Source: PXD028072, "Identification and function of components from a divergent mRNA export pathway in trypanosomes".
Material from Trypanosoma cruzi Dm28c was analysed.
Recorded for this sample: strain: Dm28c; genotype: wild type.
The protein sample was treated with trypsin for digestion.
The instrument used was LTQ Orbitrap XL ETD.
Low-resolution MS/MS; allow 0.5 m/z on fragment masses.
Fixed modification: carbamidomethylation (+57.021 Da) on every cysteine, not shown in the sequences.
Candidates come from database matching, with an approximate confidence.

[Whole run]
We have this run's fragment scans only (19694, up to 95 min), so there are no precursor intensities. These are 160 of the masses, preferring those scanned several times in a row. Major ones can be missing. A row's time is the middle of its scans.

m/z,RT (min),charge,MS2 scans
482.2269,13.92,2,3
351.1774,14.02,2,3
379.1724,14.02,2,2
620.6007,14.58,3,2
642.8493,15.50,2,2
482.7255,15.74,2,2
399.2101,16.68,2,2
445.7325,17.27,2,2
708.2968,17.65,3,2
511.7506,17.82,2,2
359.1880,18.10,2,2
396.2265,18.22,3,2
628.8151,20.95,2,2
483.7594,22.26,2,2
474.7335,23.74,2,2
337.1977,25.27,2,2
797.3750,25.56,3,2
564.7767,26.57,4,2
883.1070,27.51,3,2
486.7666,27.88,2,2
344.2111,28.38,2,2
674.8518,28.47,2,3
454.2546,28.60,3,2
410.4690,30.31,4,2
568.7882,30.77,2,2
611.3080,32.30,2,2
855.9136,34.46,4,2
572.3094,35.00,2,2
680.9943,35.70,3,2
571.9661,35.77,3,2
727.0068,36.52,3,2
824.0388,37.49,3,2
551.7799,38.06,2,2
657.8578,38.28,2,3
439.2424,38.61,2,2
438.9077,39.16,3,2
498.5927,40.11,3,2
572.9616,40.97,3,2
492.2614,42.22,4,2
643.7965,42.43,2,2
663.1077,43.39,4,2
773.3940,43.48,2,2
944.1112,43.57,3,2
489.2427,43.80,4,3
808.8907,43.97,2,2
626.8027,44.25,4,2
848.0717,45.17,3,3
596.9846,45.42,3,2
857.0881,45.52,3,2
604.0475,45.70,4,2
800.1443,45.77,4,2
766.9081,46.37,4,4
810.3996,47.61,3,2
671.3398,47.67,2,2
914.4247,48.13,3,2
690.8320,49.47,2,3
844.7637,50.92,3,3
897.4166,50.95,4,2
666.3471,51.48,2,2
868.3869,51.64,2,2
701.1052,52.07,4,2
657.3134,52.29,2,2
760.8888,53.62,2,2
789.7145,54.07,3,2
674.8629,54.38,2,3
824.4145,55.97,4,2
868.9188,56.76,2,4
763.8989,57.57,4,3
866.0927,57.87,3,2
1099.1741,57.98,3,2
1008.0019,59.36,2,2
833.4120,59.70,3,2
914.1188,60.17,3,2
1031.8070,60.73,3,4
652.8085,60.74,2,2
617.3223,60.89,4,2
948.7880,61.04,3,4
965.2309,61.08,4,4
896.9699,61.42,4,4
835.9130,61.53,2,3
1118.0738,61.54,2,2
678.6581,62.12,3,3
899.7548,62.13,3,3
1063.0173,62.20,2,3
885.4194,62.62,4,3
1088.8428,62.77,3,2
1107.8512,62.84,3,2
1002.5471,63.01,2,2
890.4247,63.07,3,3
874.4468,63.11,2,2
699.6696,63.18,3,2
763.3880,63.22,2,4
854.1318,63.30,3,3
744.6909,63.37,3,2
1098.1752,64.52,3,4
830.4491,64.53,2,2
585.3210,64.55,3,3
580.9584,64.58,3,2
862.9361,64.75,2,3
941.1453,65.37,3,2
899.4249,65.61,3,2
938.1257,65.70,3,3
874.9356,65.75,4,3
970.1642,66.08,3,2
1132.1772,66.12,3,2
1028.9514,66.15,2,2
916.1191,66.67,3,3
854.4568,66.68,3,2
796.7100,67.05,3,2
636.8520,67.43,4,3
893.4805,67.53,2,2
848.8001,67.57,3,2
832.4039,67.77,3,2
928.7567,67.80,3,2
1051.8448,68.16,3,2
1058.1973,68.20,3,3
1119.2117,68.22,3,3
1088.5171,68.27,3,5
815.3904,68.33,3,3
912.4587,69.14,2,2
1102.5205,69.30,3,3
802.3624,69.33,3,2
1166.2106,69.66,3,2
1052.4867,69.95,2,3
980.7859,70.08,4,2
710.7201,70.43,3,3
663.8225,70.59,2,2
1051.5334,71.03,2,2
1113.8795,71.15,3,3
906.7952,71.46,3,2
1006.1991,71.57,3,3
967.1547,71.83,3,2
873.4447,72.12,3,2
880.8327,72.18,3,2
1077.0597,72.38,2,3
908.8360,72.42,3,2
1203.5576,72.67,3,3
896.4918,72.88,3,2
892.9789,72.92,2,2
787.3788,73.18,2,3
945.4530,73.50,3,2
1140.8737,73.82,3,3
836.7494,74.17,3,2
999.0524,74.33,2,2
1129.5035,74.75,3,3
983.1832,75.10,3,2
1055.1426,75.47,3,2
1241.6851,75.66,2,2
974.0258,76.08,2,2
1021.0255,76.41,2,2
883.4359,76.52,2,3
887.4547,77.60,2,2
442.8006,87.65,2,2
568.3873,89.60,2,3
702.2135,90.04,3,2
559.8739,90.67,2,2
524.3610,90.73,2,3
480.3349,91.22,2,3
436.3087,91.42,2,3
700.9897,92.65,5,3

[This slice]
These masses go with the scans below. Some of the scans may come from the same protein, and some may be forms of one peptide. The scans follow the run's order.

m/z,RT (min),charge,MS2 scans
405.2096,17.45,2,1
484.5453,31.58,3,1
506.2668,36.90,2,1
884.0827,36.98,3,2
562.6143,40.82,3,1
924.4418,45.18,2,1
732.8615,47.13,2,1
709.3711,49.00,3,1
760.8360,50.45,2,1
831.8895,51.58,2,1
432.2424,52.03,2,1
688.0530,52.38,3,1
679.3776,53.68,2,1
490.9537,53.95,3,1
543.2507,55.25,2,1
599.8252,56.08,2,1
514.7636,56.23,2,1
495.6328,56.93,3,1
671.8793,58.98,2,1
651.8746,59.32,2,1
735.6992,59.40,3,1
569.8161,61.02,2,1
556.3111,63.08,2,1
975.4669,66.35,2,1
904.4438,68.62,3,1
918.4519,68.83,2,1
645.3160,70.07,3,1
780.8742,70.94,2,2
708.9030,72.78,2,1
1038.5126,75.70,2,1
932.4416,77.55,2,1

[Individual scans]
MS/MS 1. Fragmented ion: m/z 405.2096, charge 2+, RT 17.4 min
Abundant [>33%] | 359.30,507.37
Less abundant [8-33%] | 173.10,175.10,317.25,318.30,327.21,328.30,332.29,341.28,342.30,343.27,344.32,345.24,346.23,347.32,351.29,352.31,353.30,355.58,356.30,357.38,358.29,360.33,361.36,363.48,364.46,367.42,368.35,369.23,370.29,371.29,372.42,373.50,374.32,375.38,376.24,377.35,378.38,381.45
Match: unassigned

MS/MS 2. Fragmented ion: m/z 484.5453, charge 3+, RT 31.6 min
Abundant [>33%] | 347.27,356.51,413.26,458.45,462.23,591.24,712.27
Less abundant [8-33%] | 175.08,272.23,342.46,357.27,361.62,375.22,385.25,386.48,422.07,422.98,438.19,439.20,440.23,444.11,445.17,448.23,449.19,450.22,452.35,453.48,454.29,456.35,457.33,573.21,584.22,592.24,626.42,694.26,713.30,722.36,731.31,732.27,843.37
Match: ESQHFTMEDTAR
Certainty: 90%
Also possible: none
Protein: propanoyl-CoA C-acyltransferase (TCDM_08701, V5ARP0)
Peak labels: 175.08 is y1; 347.27 is y3; 361.62 is y6++; 462.23 is y4; 591.24 is y5; 592.24 is y5 iso1; 722.36 is y6; 843.37 is b7-H2O

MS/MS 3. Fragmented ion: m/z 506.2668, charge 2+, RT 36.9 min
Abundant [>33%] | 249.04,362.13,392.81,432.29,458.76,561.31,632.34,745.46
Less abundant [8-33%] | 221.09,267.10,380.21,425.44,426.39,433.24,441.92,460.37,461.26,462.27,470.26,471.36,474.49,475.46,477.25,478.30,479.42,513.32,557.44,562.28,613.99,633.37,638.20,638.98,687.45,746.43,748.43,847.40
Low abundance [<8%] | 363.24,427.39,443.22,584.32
Match: EHLAEWVK
Certainty: 99%
Also possible: none
Protein: sterol 22-desaturase (TCDM_02065, V5BSB7)
Peak labels: 249.04 is b2-H2O; 267.10 is b2; 362.13 is b3-H2O; 363.24 is b3-H2O iso1; 380.21 is b3; 432.29 is y3; 441.92 is y7++; 561.31 is y4; 632.34 is y5; 633.37 is y5 iso1; 745.46 is y6; 746.43 is y6 iso1; 748.43 is b6-H2O; 847.40 is b7-H2O

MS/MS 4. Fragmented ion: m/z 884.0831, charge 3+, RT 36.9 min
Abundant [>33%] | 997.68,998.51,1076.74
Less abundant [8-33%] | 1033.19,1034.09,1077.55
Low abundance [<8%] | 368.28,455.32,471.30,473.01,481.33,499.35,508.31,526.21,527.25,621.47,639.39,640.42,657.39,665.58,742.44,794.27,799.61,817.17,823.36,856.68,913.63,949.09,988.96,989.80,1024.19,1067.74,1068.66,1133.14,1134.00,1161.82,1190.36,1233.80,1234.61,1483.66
Match: ALSGGISAPANNNPDQAAEHETEAASK
Certainty: 99%
Also possible: none
Protein: Putative nucleobase transporter (C4B63_26g243, A0A2V2VGB8)
Peak labels: 481.33 is b6-H2O; 639.39 is b8-H2O; 640.42 is b8-H2O iso1; 657.39 is b8; 665.58 is y19+++; 742.44 is y14++; 913.63 is y17++; 997.68 is y19++; 1033.19 is y20++; 1076.74 is y21++; 1133.14 is y22++; 1161.82 is y23++; 1190.36 is y24++; 1233.80 is y25++; 1483.66 is y14

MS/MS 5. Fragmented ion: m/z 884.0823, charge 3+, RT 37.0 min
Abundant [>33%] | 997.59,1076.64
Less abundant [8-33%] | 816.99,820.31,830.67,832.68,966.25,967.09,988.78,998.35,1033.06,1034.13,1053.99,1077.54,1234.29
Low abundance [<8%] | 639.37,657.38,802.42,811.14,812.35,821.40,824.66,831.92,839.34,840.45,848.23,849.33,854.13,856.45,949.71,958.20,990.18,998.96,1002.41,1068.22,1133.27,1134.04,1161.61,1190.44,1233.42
Same precursor as scan 4 and at about the same time. Recurring here: that scan's b8, y19++, y20++, y21++, y22++ and y23++.
Match: ALSGGISAPANNNPDQAAEHETEAASK
Certainty: 90%
Also possible: none
Protein: Putative nucleobase transporter (C4B63_26g243, A0A2V2VGB8)
Peak labels: 639.37 is b8-H2O; 657.38 is b8; 856.45 is y16++; 997.59 is y19++; 1033.06 is y20++; 1076.64 is y21++; 1133.27 is y22++; 1161.61 is y23++

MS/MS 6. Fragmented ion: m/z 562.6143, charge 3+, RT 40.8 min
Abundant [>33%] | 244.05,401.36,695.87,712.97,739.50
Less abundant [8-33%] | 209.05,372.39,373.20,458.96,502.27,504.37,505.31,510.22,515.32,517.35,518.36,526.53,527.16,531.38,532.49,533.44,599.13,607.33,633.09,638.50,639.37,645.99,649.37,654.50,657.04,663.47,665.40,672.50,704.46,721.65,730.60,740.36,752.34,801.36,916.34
Match: AHSDFVIDGHYTVPK
Certainty: 99%
Also possible: none
Protein: sterol 22-desaturase (TCDM_02065, V5BSB7)
Peak labels: 209.05 is b2; 244.05 is y2; 401.36 is y7++; 458.96 is y8++; 515.32 is y9++; 531.38 is b10-H2O++; 607.33 is y5; 638.50 is y11++; 663.47 is b12-H2O++; 672.50 is b12++; 695.87 is y12++; 712.97 is b13-H2O++; 721.65 is b13++; 739.50 is y13++; 801.36 is y7; 916.34 is y8

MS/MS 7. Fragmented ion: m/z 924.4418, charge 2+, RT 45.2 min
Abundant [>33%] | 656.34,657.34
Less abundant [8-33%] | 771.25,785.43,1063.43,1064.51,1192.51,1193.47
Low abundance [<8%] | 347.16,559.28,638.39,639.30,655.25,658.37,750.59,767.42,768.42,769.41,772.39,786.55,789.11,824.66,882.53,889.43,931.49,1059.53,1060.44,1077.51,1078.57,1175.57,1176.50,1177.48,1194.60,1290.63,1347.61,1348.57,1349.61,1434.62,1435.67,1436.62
Match: SLAAASGNLYEDPPDATR
Certainty: 99%
Also possible: none
Protein: propanoyl-CoA C-acyltransferase (TCDM_08701, V5ARP0)
Peak labels: 347.16 is y3; 559.28 is y5; 638.39 is y6-H2O; 655.25 is b8-NH3; 656.34 is y6; 657.34 is y6 iso1; 767.42 is b9-H2O; 768.42 is b9-NH3; 769.41 is b9-NH3 iso1; 771.25 is y7; 772.39 is y7 iso1; 785.43 is b9; 786.55 is b9 iso1; 931.49 is b10-NH3; 1059.53 is b11-H2O; 1063.43 is y9; 1064.51 is y9 iso1; 1077.51 is b11; 1078.57 is b11 iso1; 1175.57 is b12-NH3; 1176.50 is y10; 1177.48 is y10 iso1; 1192.51 is b12; 1193.47 is b12 iso1; 1290.63 is y11; 1347.61 is y12; 1348.57 is y12 iso1; 1434.62 is y13; 1435.67 is y13 iso1

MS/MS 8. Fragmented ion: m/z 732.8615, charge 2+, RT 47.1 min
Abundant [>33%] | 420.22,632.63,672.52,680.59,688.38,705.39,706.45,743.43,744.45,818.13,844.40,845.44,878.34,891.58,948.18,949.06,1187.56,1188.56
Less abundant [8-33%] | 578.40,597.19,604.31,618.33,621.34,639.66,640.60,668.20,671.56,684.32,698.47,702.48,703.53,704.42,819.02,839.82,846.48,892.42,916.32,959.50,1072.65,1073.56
Match: NYDNNTPLIMAAK
Certainty: 99%
Also possible: none
Protein: Ankyrin/TPR repeat protein (TCDM_00893, V5BW01)
Peak labels: 420.22 is y4; 604.31 is b5-NH3; 621.34 is b5; 743.43 is y7; 744.45 is y7 iso1; 844.40 is y8; 1072.65 is y10; 1073.56 is y10 iso1; 1187.56 is y11; 1188.56 is y11 iso1

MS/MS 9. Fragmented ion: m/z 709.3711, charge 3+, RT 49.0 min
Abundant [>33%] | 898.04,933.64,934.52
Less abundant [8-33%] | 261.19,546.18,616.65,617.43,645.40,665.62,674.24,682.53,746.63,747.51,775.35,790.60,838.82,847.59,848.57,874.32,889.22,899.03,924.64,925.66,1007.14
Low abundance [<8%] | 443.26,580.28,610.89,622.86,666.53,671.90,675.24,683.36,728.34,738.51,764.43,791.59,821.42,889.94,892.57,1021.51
Match: IFATNSENTLTLQLHPNGR
Certainty: 99%
Also possible: none
Protein: sterol 22-desaturase (TCDM_02065, V5BSB7)
Peak labels: 261.19 is b2; 443.26 is y4; 546.18 is b10++; 580.28 is y5; 622.86 is y17+++; 671.90 is y18+++; 682.53 is y12++; 790.60 is y14++; 821.42 is y7; 847.59 is y15++; 898.04 is y16++; 924.64 is y17-H2O++; 933.64 is y17++; 1007.14 is y18++

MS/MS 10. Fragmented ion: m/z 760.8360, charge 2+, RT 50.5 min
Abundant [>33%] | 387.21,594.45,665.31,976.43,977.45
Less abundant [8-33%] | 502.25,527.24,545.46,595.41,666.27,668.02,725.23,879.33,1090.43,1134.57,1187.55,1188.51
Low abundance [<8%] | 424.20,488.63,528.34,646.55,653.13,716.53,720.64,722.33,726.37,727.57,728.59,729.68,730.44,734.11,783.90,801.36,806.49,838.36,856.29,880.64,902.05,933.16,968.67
Match: EGFPNPDVYDPDR
Certainty: 99%
Also possible: none
Protein: sterol 22-desaturase (TCDM_02065, V5BSB7)
Peak labels: 387.21 is y3; 502.25 is y4; 527.24 is b5-H2O; 594.45 is y10++; 665.31 is y5; 666.27 is y5 iso1; 668.02 is y11++; 838.36 is b8-H2O; 856.29 is b8; 879.33 is y7; 976.43 is y8; 977.45 is y8 iso1; 1090.43 is y9; 1134.57 is b10; 1187.55 is y10; 1188.51 is y10 iso1

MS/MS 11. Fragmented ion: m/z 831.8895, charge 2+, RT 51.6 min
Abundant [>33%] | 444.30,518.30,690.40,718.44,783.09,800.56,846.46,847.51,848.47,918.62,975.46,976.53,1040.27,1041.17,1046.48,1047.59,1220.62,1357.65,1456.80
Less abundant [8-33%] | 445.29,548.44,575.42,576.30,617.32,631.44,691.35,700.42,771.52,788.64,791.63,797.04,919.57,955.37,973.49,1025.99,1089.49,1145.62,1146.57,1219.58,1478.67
Match: LDECVAEGVDMPLSK
Certainty: 99%
Also possible: none
Protein: Peripherally associated (TCDM_01924, V5B816)
Peak labels: 444.30 is y4; 518.30 is b4; 575.42 is y5; 617.32 is b5; 690.40 is y6; 691.35 is y6 iso1; 771.52 is y7-H2O; 846.46 is y8; 955.37 is b9-H2O; 973.49 is b9; 975.46 is y9; 976.53 is y9 iso1; 1046.48 is y10; 1047.59 is y10 iso1; 1145.62 is y11; 1219.58 is b11

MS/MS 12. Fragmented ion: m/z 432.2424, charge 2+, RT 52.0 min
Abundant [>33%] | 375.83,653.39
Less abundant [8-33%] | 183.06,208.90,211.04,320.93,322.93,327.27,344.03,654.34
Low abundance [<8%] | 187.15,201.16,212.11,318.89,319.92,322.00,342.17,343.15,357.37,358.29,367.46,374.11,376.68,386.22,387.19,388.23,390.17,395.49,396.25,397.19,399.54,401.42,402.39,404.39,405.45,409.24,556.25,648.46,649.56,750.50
Match: LPPFFSR
Certainty: 75%
Also possible: none
Protein: Peripherally associated (TCDM_01924, V5B816), if the peptide is right
Peak labels: 183.06 is a2; 211.04 is b2; 327.27 is y5++; 375.83 is y6++; 409.24 is y3; 556.25 is y4; 653.39 is y5; 654.34 is y5 iso1; 750.50 is y6

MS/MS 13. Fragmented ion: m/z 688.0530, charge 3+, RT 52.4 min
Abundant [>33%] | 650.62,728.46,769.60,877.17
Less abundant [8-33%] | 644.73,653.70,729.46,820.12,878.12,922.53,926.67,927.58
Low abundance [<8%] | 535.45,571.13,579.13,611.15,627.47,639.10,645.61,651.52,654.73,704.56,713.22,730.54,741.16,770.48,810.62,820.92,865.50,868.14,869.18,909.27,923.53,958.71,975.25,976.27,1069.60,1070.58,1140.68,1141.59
Match: IPVNTGGGLLAFGHPVGATGVK
Certainty: 99%
Also possible: none
Protein: propanoyl-CoA C-acyltransferase (TCDM_08701, V5ARP0)
Peak labels: 535.45 is y11++; 627.47 is y13++; 644.73 is y21-H2O+++ or y21-NH3+++; 650.62 is y21+++; 728.46 is y8; 729.46 is y8 iso1; 741.16 is y16++; 769.60 is y17++; 820.12 is y18++; 865.50 is y9; 877.17 is y19++; 922.53 is y10 or b10; 926.67 is y20++; 958.71 is b21++; 975.25 is y21++; 1069.60 is y11; 1070.58 is y11 iso1

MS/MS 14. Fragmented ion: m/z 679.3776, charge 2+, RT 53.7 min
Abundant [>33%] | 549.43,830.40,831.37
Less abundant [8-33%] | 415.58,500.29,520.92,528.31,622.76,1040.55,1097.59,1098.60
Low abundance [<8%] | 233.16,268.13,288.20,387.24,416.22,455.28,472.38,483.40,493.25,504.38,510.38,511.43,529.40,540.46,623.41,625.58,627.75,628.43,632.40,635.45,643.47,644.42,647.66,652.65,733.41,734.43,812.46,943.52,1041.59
Match: LFGPLPTQSELR
Certainty: 99%
Also possible: none
Protein: Peripherally associated (TCDM_01924, V5B816)
Peak labels: 233.16 is a2; 288.20 is y2; 387.24 is a4; 415.58 is y7++; 472.38 is y8++; 500.29 is a5; 504.38 is y4; 510.38 is b5-H2O; 520.92 is y9++; 528.31 is b5; 529.40 is b5 iso1; 549.43 is y10++; 622.76 is y11++; 632.40 is y5; 733.41 is y6; 812.46 is y7-H2O; 830.40 is y7; 831.37 is y7 iso1; 943.52 is y8; 1040.55 is y9; 1041.59 is y9 iso1; 1097.59 is y10; 1098.60 is y10 iso1

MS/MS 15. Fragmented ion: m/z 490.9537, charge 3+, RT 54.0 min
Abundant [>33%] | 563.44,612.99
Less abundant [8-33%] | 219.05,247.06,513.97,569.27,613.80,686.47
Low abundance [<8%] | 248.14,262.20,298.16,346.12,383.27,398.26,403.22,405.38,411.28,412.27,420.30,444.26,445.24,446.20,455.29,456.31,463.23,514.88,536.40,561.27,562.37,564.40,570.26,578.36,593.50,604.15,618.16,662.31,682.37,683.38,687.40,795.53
Match: VFVVGGHITPFLGK
Certainty: 99%
Also possible: none
Protein: propanoyl-CoA C-acyltransferase (TCDM_08701, V5ARP0)
Peak labels: 219.05 is a2; 247.06 is b2; 346.12 is b3; 445.24 is b4; 513.97 is y10++; 561.27 is y5; 562.37 is y5 iso1; 563.44 is y11++; 569.27 is b11-H2O++ or b11-NH3++; 612.99 is y12++; 686.47 is y13++

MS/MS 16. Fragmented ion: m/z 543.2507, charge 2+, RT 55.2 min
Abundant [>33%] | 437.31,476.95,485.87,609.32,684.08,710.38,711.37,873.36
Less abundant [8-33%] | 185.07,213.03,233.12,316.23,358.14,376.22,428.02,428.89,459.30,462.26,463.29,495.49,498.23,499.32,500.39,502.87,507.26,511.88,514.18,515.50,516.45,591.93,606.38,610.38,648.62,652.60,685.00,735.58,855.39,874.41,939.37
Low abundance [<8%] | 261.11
Match: DPYTFWEK
Certainty: 99%
Also possible: none
Protein: sterol 22-desaturase (TCDM_02065, V5BSB7)
Peak labels: 185.07 is a2; 213.03 is b2; 358.14 is b3-H2O; 376.22 is b3; 437.31 is y6++; 462.26 is y3; 463.29 is y3 iso1; 485.87 is y7++; 609.32 is y4; 610.38 is y4 iso1; 710.38 is y5; 711.37 is y5 iso1; 855.39 is y6-H2O; 873.36 is y6; 874.41 is y6 iso1; 939.37 is b7

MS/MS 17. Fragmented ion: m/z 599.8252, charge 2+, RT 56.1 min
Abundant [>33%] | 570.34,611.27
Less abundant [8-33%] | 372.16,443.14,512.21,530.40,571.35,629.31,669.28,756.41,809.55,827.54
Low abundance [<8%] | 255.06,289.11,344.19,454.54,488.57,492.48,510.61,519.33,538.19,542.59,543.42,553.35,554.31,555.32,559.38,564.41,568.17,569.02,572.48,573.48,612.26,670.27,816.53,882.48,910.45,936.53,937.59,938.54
Match: (ac)-TEVASVPALGGR
Certainty: 90%
Also possible: none
Protein: Peripherally associated (TCDM_01924, V5B816)
Peak labels: 255.06 is b2-H2O; 289.11 is y3; 344.19 is a3; 372.16 is b3; 443.14 is b4; 512.21 is b5-H2O; 530.40 is b5; 553.35 is y6-NH3; 570.34 is y6; 571.35 is y6 iso1; 611.27 is b6-H2O; 612.26 is b6-H2O iso1; 629.31 is b6; 669.28 is y7; 670.27 is y7 iso1; 756.41 is y8; 827.54 is y9; 882.48 is a9; 910.45 is b9

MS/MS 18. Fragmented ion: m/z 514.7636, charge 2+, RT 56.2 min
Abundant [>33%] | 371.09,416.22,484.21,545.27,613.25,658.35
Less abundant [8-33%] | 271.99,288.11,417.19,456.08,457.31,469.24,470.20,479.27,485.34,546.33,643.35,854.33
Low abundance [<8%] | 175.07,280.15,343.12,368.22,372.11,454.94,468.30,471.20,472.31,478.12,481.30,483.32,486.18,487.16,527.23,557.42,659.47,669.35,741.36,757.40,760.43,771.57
Match: (pyro)-QCVLEQLR
Certainty: 85%
Also possible: (pyro)-QCVLEQIR (confidence 15%)
The I/L forms fit the peaks equally well.
Protein: sterol 22-desaturase (TCDM_02065, V5BSB7)
Peak labels, taking the likeliest candidate: 175.07 is y1; 271.99 is b2; 288.11 is y2; 343.12 is a3; 371.09 is b3; 372.11 is b3 iso1; 416.22 is y3; 417.19 is y3 iso1; 484.21 is b4; 485.34 is b4 iso1; 527.23 is y4-H2O; 545.27 is y4; 546.33 is y4 iso1; 613.25 is b5; 658.35 is y5; 659.47 is y5 iso1; 741.36 is b6; 757.40 is y6; 854.33 is b7

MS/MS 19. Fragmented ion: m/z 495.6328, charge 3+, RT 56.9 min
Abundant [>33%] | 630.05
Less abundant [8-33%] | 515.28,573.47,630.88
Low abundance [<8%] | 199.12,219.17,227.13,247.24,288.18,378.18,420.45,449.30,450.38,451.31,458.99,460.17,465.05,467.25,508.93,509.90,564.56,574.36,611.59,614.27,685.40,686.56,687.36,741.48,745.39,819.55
Match: ILLEFKPNLELR
Certainty: 99%
Also possible: none
Protein: Ankyrin/TPR repeat protein (TCDM_00893, V5BW01)
Peak labels: 199.12 is a2; 227.13 is b2; 420.45 is y10+++; 508.93 is y8++; 573.47 is y9++; 630.05 is y10++; 686.56 is y11++

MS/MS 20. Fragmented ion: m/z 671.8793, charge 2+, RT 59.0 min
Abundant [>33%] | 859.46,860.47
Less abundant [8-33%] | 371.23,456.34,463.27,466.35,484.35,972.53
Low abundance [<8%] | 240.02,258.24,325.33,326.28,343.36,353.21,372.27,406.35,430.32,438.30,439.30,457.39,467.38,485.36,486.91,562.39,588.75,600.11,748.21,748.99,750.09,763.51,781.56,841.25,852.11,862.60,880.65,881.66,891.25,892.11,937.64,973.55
Match: GSLIIPSLVGACR
Certainty: 99%
Also possible: none
Protein: sterol 22-desaturase (TCDM_02065, V5BSB7)
Peak labels: 258.24 is b3; 343.36 is a4; 353.21 is b4-H2O; 371.23 is b4; 372.27 is b4 iso1; 430.32 is y8++; 456.34 is a5; 463.27 is y4; 466.35 is b5-H2O; 484.35 is b5; 485.36 is b5 iso1; 486.91 is y9++; 562.39 is y5; 763.51 is b8-H2O; 781.56 is b8; 859.46 is y8; 860.47 is y8 iso1; 862.60 is b9-H2O; 880.65 is b9; 881.66 is b9 iso1; 937.64 is b10; 972.53 is y9; 973.55 is y9 iso1

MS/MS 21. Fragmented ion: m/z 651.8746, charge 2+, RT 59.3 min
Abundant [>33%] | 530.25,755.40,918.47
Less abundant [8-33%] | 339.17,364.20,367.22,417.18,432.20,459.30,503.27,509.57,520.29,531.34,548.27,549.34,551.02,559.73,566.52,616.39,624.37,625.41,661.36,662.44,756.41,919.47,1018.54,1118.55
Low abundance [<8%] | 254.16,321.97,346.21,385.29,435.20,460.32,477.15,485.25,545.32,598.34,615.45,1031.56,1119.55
Match: ALSLYLPIQER
Certainty: 99%
Also possible: none
Protein: sterol 22-desaturase (TCDM_02065, V5BSB7)
Peak labels: 254.16 is b3-H2O; 367.22 is b4-H2O; 385.29 is b4; 432.20 is y3; 520.29 is a5; 530.25 is b5-H2O; 531.34 is b5-H2O iso1; 545.32 is y4; 548.27 is b5; 549.34 is b5 iso1; 551.02 is y9-H2O++; 559.73 is y9++; 616.39 is y10++; 624.37 is y5-H2O; 661.36 is b6; 755.40 is y6; 756.41 is y6 iso1; 918.47 is y7; 919.47 is y7 iso1; 1031.56 is y8; 1118.55 is y9; 1119.55 is y9 iso1

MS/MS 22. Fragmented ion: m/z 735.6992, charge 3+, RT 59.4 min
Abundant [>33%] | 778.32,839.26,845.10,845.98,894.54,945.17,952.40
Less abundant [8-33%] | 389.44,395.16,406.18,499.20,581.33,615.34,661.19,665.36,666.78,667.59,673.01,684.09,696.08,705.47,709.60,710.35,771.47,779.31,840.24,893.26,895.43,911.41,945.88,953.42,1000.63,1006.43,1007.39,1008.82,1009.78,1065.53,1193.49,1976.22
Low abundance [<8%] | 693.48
Match: TSQTVFVGEHLLDPEEFTR
Certainty: 99%
Also possible: none
Protein: sterol 22-desaturase (TCDM_02065, V5BSB7)
Peak labels: 406.18 is y3-NH3; 499.20 is b5-H2O; 673.01 is y17+++; 693.48 is y11++; 705.47 is b13-H2O++; 771.47 is y13++; 778.32 is y6; 779.31 is y6 iso1; 845.10 is y14++; 893.26 is y7; 894.54 is y15++; 945.17 is y16++; 1006.43 is y8; 1007.39 is y8 iso1; 1008.82 is y17++

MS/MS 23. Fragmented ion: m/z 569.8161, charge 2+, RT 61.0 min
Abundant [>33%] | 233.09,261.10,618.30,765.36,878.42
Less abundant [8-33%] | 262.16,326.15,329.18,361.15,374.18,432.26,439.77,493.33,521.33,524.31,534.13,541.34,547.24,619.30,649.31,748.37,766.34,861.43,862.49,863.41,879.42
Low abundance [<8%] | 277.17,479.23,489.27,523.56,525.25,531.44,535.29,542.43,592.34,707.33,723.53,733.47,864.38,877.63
Match: FLIFADAVSR
Certainty: 99%
Also possible: none
Protein: Peripherally associated (TCDM_01924, V5B816)
Peak labels: 233.09 is a2; 261.10 is b2; 262.16 is y2; 361.15 is y3; 374.18 is b3; 432.26 is y4; 439.77 is y8++; 493.33 is a4; 521.33 is b4; 547.24 is y5; 592.34 is b5; 618.30 is y6; 619.30 is y6 iso1; 707.33 is b6; 748.37 is y7-NH3; 765.36 is y7; 766.34 is y7 iso1; 861.43 is y8-NH3; 862.49 is y8-NH3 iso1; 877.63 is b8; 878.42 is y8; 879.42 is y8 iso1

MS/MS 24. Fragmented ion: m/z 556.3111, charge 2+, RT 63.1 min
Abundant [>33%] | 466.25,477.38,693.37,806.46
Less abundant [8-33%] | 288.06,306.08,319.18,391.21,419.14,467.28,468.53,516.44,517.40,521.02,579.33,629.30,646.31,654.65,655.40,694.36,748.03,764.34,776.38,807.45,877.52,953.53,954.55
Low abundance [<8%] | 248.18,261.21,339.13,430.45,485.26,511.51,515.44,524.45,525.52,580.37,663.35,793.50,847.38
Match: ASFLNLFATK
Certainty: 99%
Also possible: none
Protein: sterol 22-desaturase (TCDM_02065, V5BSB7)
Peak labels: 248.18 is y2; 288.06 is b3-H2O; 306.08 is b3; 319.18 is y3; 391.21 is a4; 419.14 is b4; 466.25 is y4; 467.28 is y4 iso1; 477.38 is y8++; 521.02 is y9++; 579.33 is y5; 580.37 is y5 iso1; 629.30 is b6-NH3; 646.31 is b6; 693.37 is y6; 694.36 is y6 iso1; 776.38 is b7-NH3; 793.50 is b7; 806.46 is y7; 807.45 is y7 iso1; 847.38 is b8-NH3; 953.53 is y8; 954.55 is y8 iso1

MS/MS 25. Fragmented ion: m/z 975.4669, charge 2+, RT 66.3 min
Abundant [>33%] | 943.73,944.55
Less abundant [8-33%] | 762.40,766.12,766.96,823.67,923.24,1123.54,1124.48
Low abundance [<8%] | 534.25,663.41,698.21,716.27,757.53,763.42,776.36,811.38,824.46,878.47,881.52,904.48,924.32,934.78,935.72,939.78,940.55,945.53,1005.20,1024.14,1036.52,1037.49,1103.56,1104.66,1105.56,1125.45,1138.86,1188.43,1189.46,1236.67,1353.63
Match: (ac)-M(ox)DDGTRIPEDVEVFLR
Certainty: 90%
Also possible: none
Protein: Ankyrin/TPR repeat protein (TCDM_00893, V5BW01)
Peak labels: 534.25 is y4; 663.41 is y5; 716.27 is b6-H2O; 762.40 is y6; 763.42 is y6 iso1; 766.12 is y13++; 823.67 is y14++; 1103.56 is y9; 1188.43 is b10

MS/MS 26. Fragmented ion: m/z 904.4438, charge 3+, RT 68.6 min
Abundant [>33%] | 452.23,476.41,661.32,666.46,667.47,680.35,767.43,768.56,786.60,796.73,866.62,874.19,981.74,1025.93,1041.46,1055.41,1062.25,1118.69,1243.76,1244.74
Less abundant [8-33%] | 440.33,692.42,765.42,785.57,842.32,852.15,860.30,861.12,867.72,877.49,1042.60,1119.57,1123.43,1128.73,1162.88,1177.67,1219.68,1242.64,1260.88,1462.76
Match: NQFDGVSPLATLGYAGDSEEAISTLR
Certainty: 60%
Also possible: none
Protein: Uncharacterized protein (TCDM_01592, V5DQC4), if the peptide is right
Peak labels: 476.41 is y4; 661.32 is b6; 796.73 is b16++; 842.32 is y16++; 877.49 is y17++; 1025.93 is y20++; 1062.25 is b21++; 1118.69 is b22++; 1177.67 is y11; 1243.76 is b12; 1244.74 is b12 iso1

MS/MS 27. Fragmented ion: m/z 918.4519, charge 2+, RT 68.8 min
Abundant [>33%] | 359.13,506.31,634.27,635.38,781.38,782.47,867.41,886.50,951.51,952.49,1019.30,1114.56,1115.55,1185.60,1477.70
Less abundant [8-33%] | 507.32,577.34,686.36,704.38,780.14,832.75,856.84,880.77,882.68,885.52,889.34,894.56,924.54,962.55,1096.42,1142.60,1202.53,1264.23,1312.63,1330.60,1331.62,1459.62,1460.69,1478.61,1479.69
Match: SVFESTAYGLFGAFPSR
Certainty: 99%
Also possible: none
Protein: Putative nucleobase transporter (C4B63_26g243, A0A2V2VGB8)
Peak labels: 359.13 is y3; 506.31 is y4; 507.32 is y4 iso1; 577.34 is y5; 634.27 is y6; 635.38 is y6 iso1; 704.38 is b7-H2O; 781.38 is y7; 782.47 is y7 iso1; 867.41 is b8-H2O; 885.52 is b8; 894.56 is y8; 924.54 is b9-H2O; 951.51 is y9; 952.49 is y9 iso1; 1114.56 is y10; 1115.55 is y10 iso1; 1185.60 is y11; 1202.53 is b11; 1312.63 is b13-H2O; 1330.60 is b13; 1331.62 is b13 iso1; 1459.62 is b14-H2O; 1460.69 is b14-H2O iso1; 1477.70 is b14; 1478.61 is b14 iso1

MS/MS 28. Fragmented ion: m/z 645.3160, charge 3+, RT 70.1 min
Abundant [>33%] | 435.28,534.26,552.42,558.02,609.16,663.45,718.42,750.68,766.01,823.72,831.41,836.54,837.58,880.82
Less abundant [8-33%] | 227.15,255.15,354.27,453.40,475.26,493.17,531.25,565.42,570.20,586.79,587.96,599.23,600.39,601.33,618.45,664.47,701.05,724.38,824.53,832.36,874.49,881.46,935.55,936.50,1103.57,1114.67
Compared with scan 25, the neutral mass is about 15.99 Da lighter. Recurring here: that scan's y4, y5, y9 and y13++.
Match: (ac)-MDDGTRIPEDVEVFLR
Certainty: 99%
Also possible: none
Protein: Ankyrin/TPR repeat protein (TCDM_00893, V5BW01)
Peak labels: 435.28 is y3; 534.26 is y4; 552.42 is y9++; 586.79 is b10++; 587.96 is y15+++; 609.16 is y10++; 663.45 is y5; 664.47 is y5 iso1; 701.05 is b12++; 718.42 is b6; 750.68 is b13++; 766.01 is y13++; 823.72 is y14++ or b14++; 831.41 is b7; 832.36 is b7 iso1; 880.82 is b15++ or y15++; 1103.57 is y9

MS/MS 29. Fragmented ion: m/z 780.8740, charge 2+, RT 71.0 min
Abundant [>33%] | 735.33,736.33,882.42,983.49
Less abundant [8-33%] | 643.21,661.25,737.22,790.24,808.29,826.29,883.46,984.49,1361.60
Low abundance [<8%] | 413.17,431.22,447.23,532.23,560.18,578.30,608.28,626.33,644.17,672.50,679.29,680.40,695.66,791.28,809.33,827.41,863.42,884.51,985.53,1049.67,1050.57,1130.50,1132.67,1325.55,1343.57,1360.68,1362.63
Match: SIDDFTFPCLFAK
Certainty: 99%
Also possible: none
Protein: propanoyl-CoA C-acyltransferase (TCDM_08701, V5ARP0)
Peak labels: 413.17 is b4-H2O; 431.22 is b4; 560.18 is b5-H2O; 578.30 is b5; 661.25 is b6-H2O; 679.29 is b6; 680.40 is b6 iso1; 735.33 is y6; 736.33 is y6 iso1; 808.29 is b7-H2O; 826.29 is b7; 827.41 is b7 iso1; 882.42 is y7; 883.46 is y7 iso1; 983.49 is y8; 984.49 is y8 iso1; 1130.50 is y9; 1325.55 is b11-H2O; 1360.68 is y11

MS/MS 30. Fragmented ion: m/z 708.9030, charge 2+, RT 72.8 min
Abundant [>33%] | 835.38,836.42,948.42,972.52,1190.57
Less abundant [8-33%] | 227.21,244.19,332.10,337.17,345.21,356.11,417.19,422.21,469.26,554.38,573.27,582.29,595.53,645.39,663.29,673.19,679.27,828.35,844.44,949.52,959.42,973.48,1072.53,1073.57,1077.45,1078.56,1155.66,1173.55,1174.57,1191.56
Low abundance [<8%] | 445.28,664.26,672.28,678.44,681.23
Match: ILLELFDDITPK
Certainty: 99%
Also possible: none
Protein: peptidylprolyl isomerase (TCDM_08772, V5D7H4)
Peak labels: 227.21 is b2; 244.19 is y2; 345.21 is y3; 469.26 is b4; 554.38 is a5; 573.27 is y5; 582.29 is b5; 835.38 is y7; 836.42 is y7 iso1; 844.44 is b7; 948.42 is y8; 949.52 is y8 iso1; 959.42 is b8; 1072.53 is b9; 1073.57 is b9 iso1; 1077.45 is y9; 1078.56 is y9 iso1; 1155.66 is b10-H2O; 1173.55 is b10; 1174.57 is b10 iso1; 1190.57 is y10; 1191.56 is y10 iso1

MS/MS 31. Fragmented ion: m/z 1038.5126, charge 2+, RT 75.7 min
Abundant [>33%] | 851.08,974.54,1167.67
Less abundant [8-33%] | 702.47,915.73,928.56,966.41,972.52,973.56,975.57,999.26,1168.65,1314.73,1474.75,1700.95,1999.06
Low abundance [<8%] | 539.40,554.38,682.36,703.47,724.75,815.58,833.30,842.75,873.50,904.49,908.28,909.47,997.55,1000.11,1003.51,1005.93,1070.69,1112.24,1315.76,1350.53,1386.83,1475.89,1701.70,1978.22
Match: FVEPECFPAALLYFTGSK
Certainty: 99%
Also possible: none
Protein: DNA polymerase (TCDM_04368, V5B1F6)
Peak labels: 539.40 is y5; 702.47 is y6; 703.47 is y6 iso1; 815.58 is y7; 851.08 is y15++; 909.47 is b7; 915.73 is y16++; 928.56 is y8; 999.26 is y9; 1000.11 is y9 iso1; 1070.69 is y10; 1167.67 is y11; 1168.65 is y11 iso1; 1314.73 is y12; 1315.76 is y12 iso1; 1474.75 is y13; 1475.89 is y13 iso1; 1700.95 is y15

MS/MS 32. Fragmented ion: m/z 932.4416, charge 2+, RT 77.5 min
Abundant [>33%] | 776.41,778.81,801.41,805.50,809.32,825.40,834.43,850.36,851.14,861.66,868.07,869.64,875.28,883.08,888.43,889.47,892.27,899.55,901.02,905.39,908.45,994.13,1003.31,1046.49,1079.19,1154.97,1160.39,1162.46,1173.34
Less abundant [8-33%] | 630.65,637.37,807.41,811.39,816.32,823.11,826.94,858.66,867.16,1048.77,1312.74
Match: no reliable match

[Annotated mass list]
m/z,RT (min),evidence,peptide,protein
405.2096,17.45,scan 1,not assigned,-
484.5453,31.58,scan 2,ESQHFTMEDTAR,propanoyl-CoA C-acyltransferase (V5ARP0)
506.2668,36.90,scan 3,EHLAEWVK,sterol 22-desaturase (V5BSB7)
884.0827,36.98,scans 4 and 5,ALSGGISAPANNNPDQAAEHETEAASK,Putative nucleobase transporter (A0A2V2VGB8)
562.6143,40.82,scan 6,AHSDFVIDGHYTVPK,sterol 22-desaturase (V5BSB7)
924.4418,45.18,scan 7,SLAAASGNLYEDPPDATR,propanoyl-CoA C-acyltransferase (V5ARP0)
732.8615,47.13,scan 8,NYDNNTPLIMAAK,Ankyrin/TPR repeat protein (V5BW01)
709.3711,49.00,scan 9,IFATNSENTLTLQLHPNGR,sterol 22-desaturase (V5BSB7)
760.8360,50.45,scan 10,EGFPNPDVYDPDR,sterol 22-desaturase (V5BSB7)
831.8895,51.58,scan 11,LDECVAEGVDMPLSK,Peripherally associated (V5B816)
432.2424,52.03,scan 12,LPPFFSR (uncertain),"Peripherally associated (V5B816), if the peptide is right"
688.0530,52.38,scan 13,IPVNTGGGLLAFGHPVGATGVK,propanoyl-CoA C-acyltransferase (V5ARP0)
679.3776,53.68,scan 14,LFGPLPTQSELR,Peripherally associated (V5B816)
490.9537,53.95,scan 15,VFVVGGHITPFLGK,propanoyl-CoA C-acyltransferase (V5ARP0)
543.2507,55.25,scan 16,DPYTFWEK,sterol 22-desaturase (V5BSB7)
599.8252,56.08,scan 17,(ac)-TEVASVPALGGR,Peripherally associated (V5B816)
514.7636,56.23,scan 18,(pyro)-QCVLEQLR,sterol 22-desaturase (V5BSB7)
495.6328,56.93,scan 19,ILLEFKPNLELR,Ankyrin/TPR repeat protein (V5BW01)
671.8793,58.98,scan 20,GSLIIPSLVGACR,sterol 22-desaturase (V5BSB7)
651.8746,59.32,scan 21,ALSLYLPIQER,sterol 22-desaturase (V5BSB7)
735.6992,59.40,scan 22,TSQTVFVGEHLLDPEEFTR,sterol 22-desaturase (V5BSB7)
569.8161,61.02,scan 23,FLIFADAVSR,Peripherally associated (V5B816)
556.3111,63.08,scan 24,ASFLNLFATK,sterol 22-desaturase (V5BSB7)
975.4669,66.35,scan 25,(ac)-M(ox)DDGTRIPEDVEVFLR,Ankyrin/TPR repeat protein (V5BW01)
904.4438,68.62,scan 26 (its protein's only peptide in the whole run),NQFDGVSPLATLGYAGDSEEAISTLR (uncertain),"Uncharacterized protein (V5DQC4), if the peptide is right (rests on one peptide)"
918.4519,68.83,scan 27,SVFESTAYGLFGAFPSR,Putative nucleobase transporter (A0A2V2VGB8)
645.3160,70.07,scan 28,(ac)-MDDGTRIPEDVEVFLR,Ankyrin/TPR repeat protein (V5BW01)
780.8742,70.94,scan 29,SIDDFTFPCLFAK,propanoyl-CoA C-acyltransferase (V5ARP0)
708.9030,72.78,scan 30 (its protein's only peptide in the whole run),ILLELFDDITPK,peptidylprolyl isomerase (V5D7H4) (rests on one peptide)
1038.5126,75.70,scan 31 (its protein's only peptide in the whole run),FVEPECFPAALLYFTGSK,DNA polymerase (V5B1F6) (rests on one peptide)
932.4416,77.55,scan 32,not assigned,-

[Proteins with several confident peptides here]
- Scans 2, 7, 13, 15 and 29: 5 peptides of propanoyl-CoA C-acyltransferase (TCDM_08701, V5ARP0). These scans cover residues 14-27, 172-184, 191-202, 289-306 and 371-392 of its 437 residues.
- Scans 3, 6, 9, 10, 16, 18, 20, 21, 22 and 24: 10 peptides of sterol 22-desaturase (TCDM_02065, V5BSB7). These scans cover residues 64-71, 102-120, 141-161, 165-172, 194-212, 362-369 and 381-421 of its 505 residues.
- Scans 4, 5 and 27: 2 peptides of Putative nucleobase transporter (C4B63_26g243, A0A2V2VGB8). These scans cover residues 138-154 and 225-251 of its 440 residues.
- Scans 8, 19, 25 and 28: 3 peptides of Ankyrin/TPR repeat protein (TCDM_00893, V5BW01). These scans cover residues 1-16 and 62-86 of its 394 residues.
- Scans 11, 14, 17 and 23: 4 peptides of Peripherally associated (TCDM_01924, V5B816). These scans cover residues 2-13, 64-78, 91-100 and 153-164 of its 311 residues. Scan 12 may belong here too.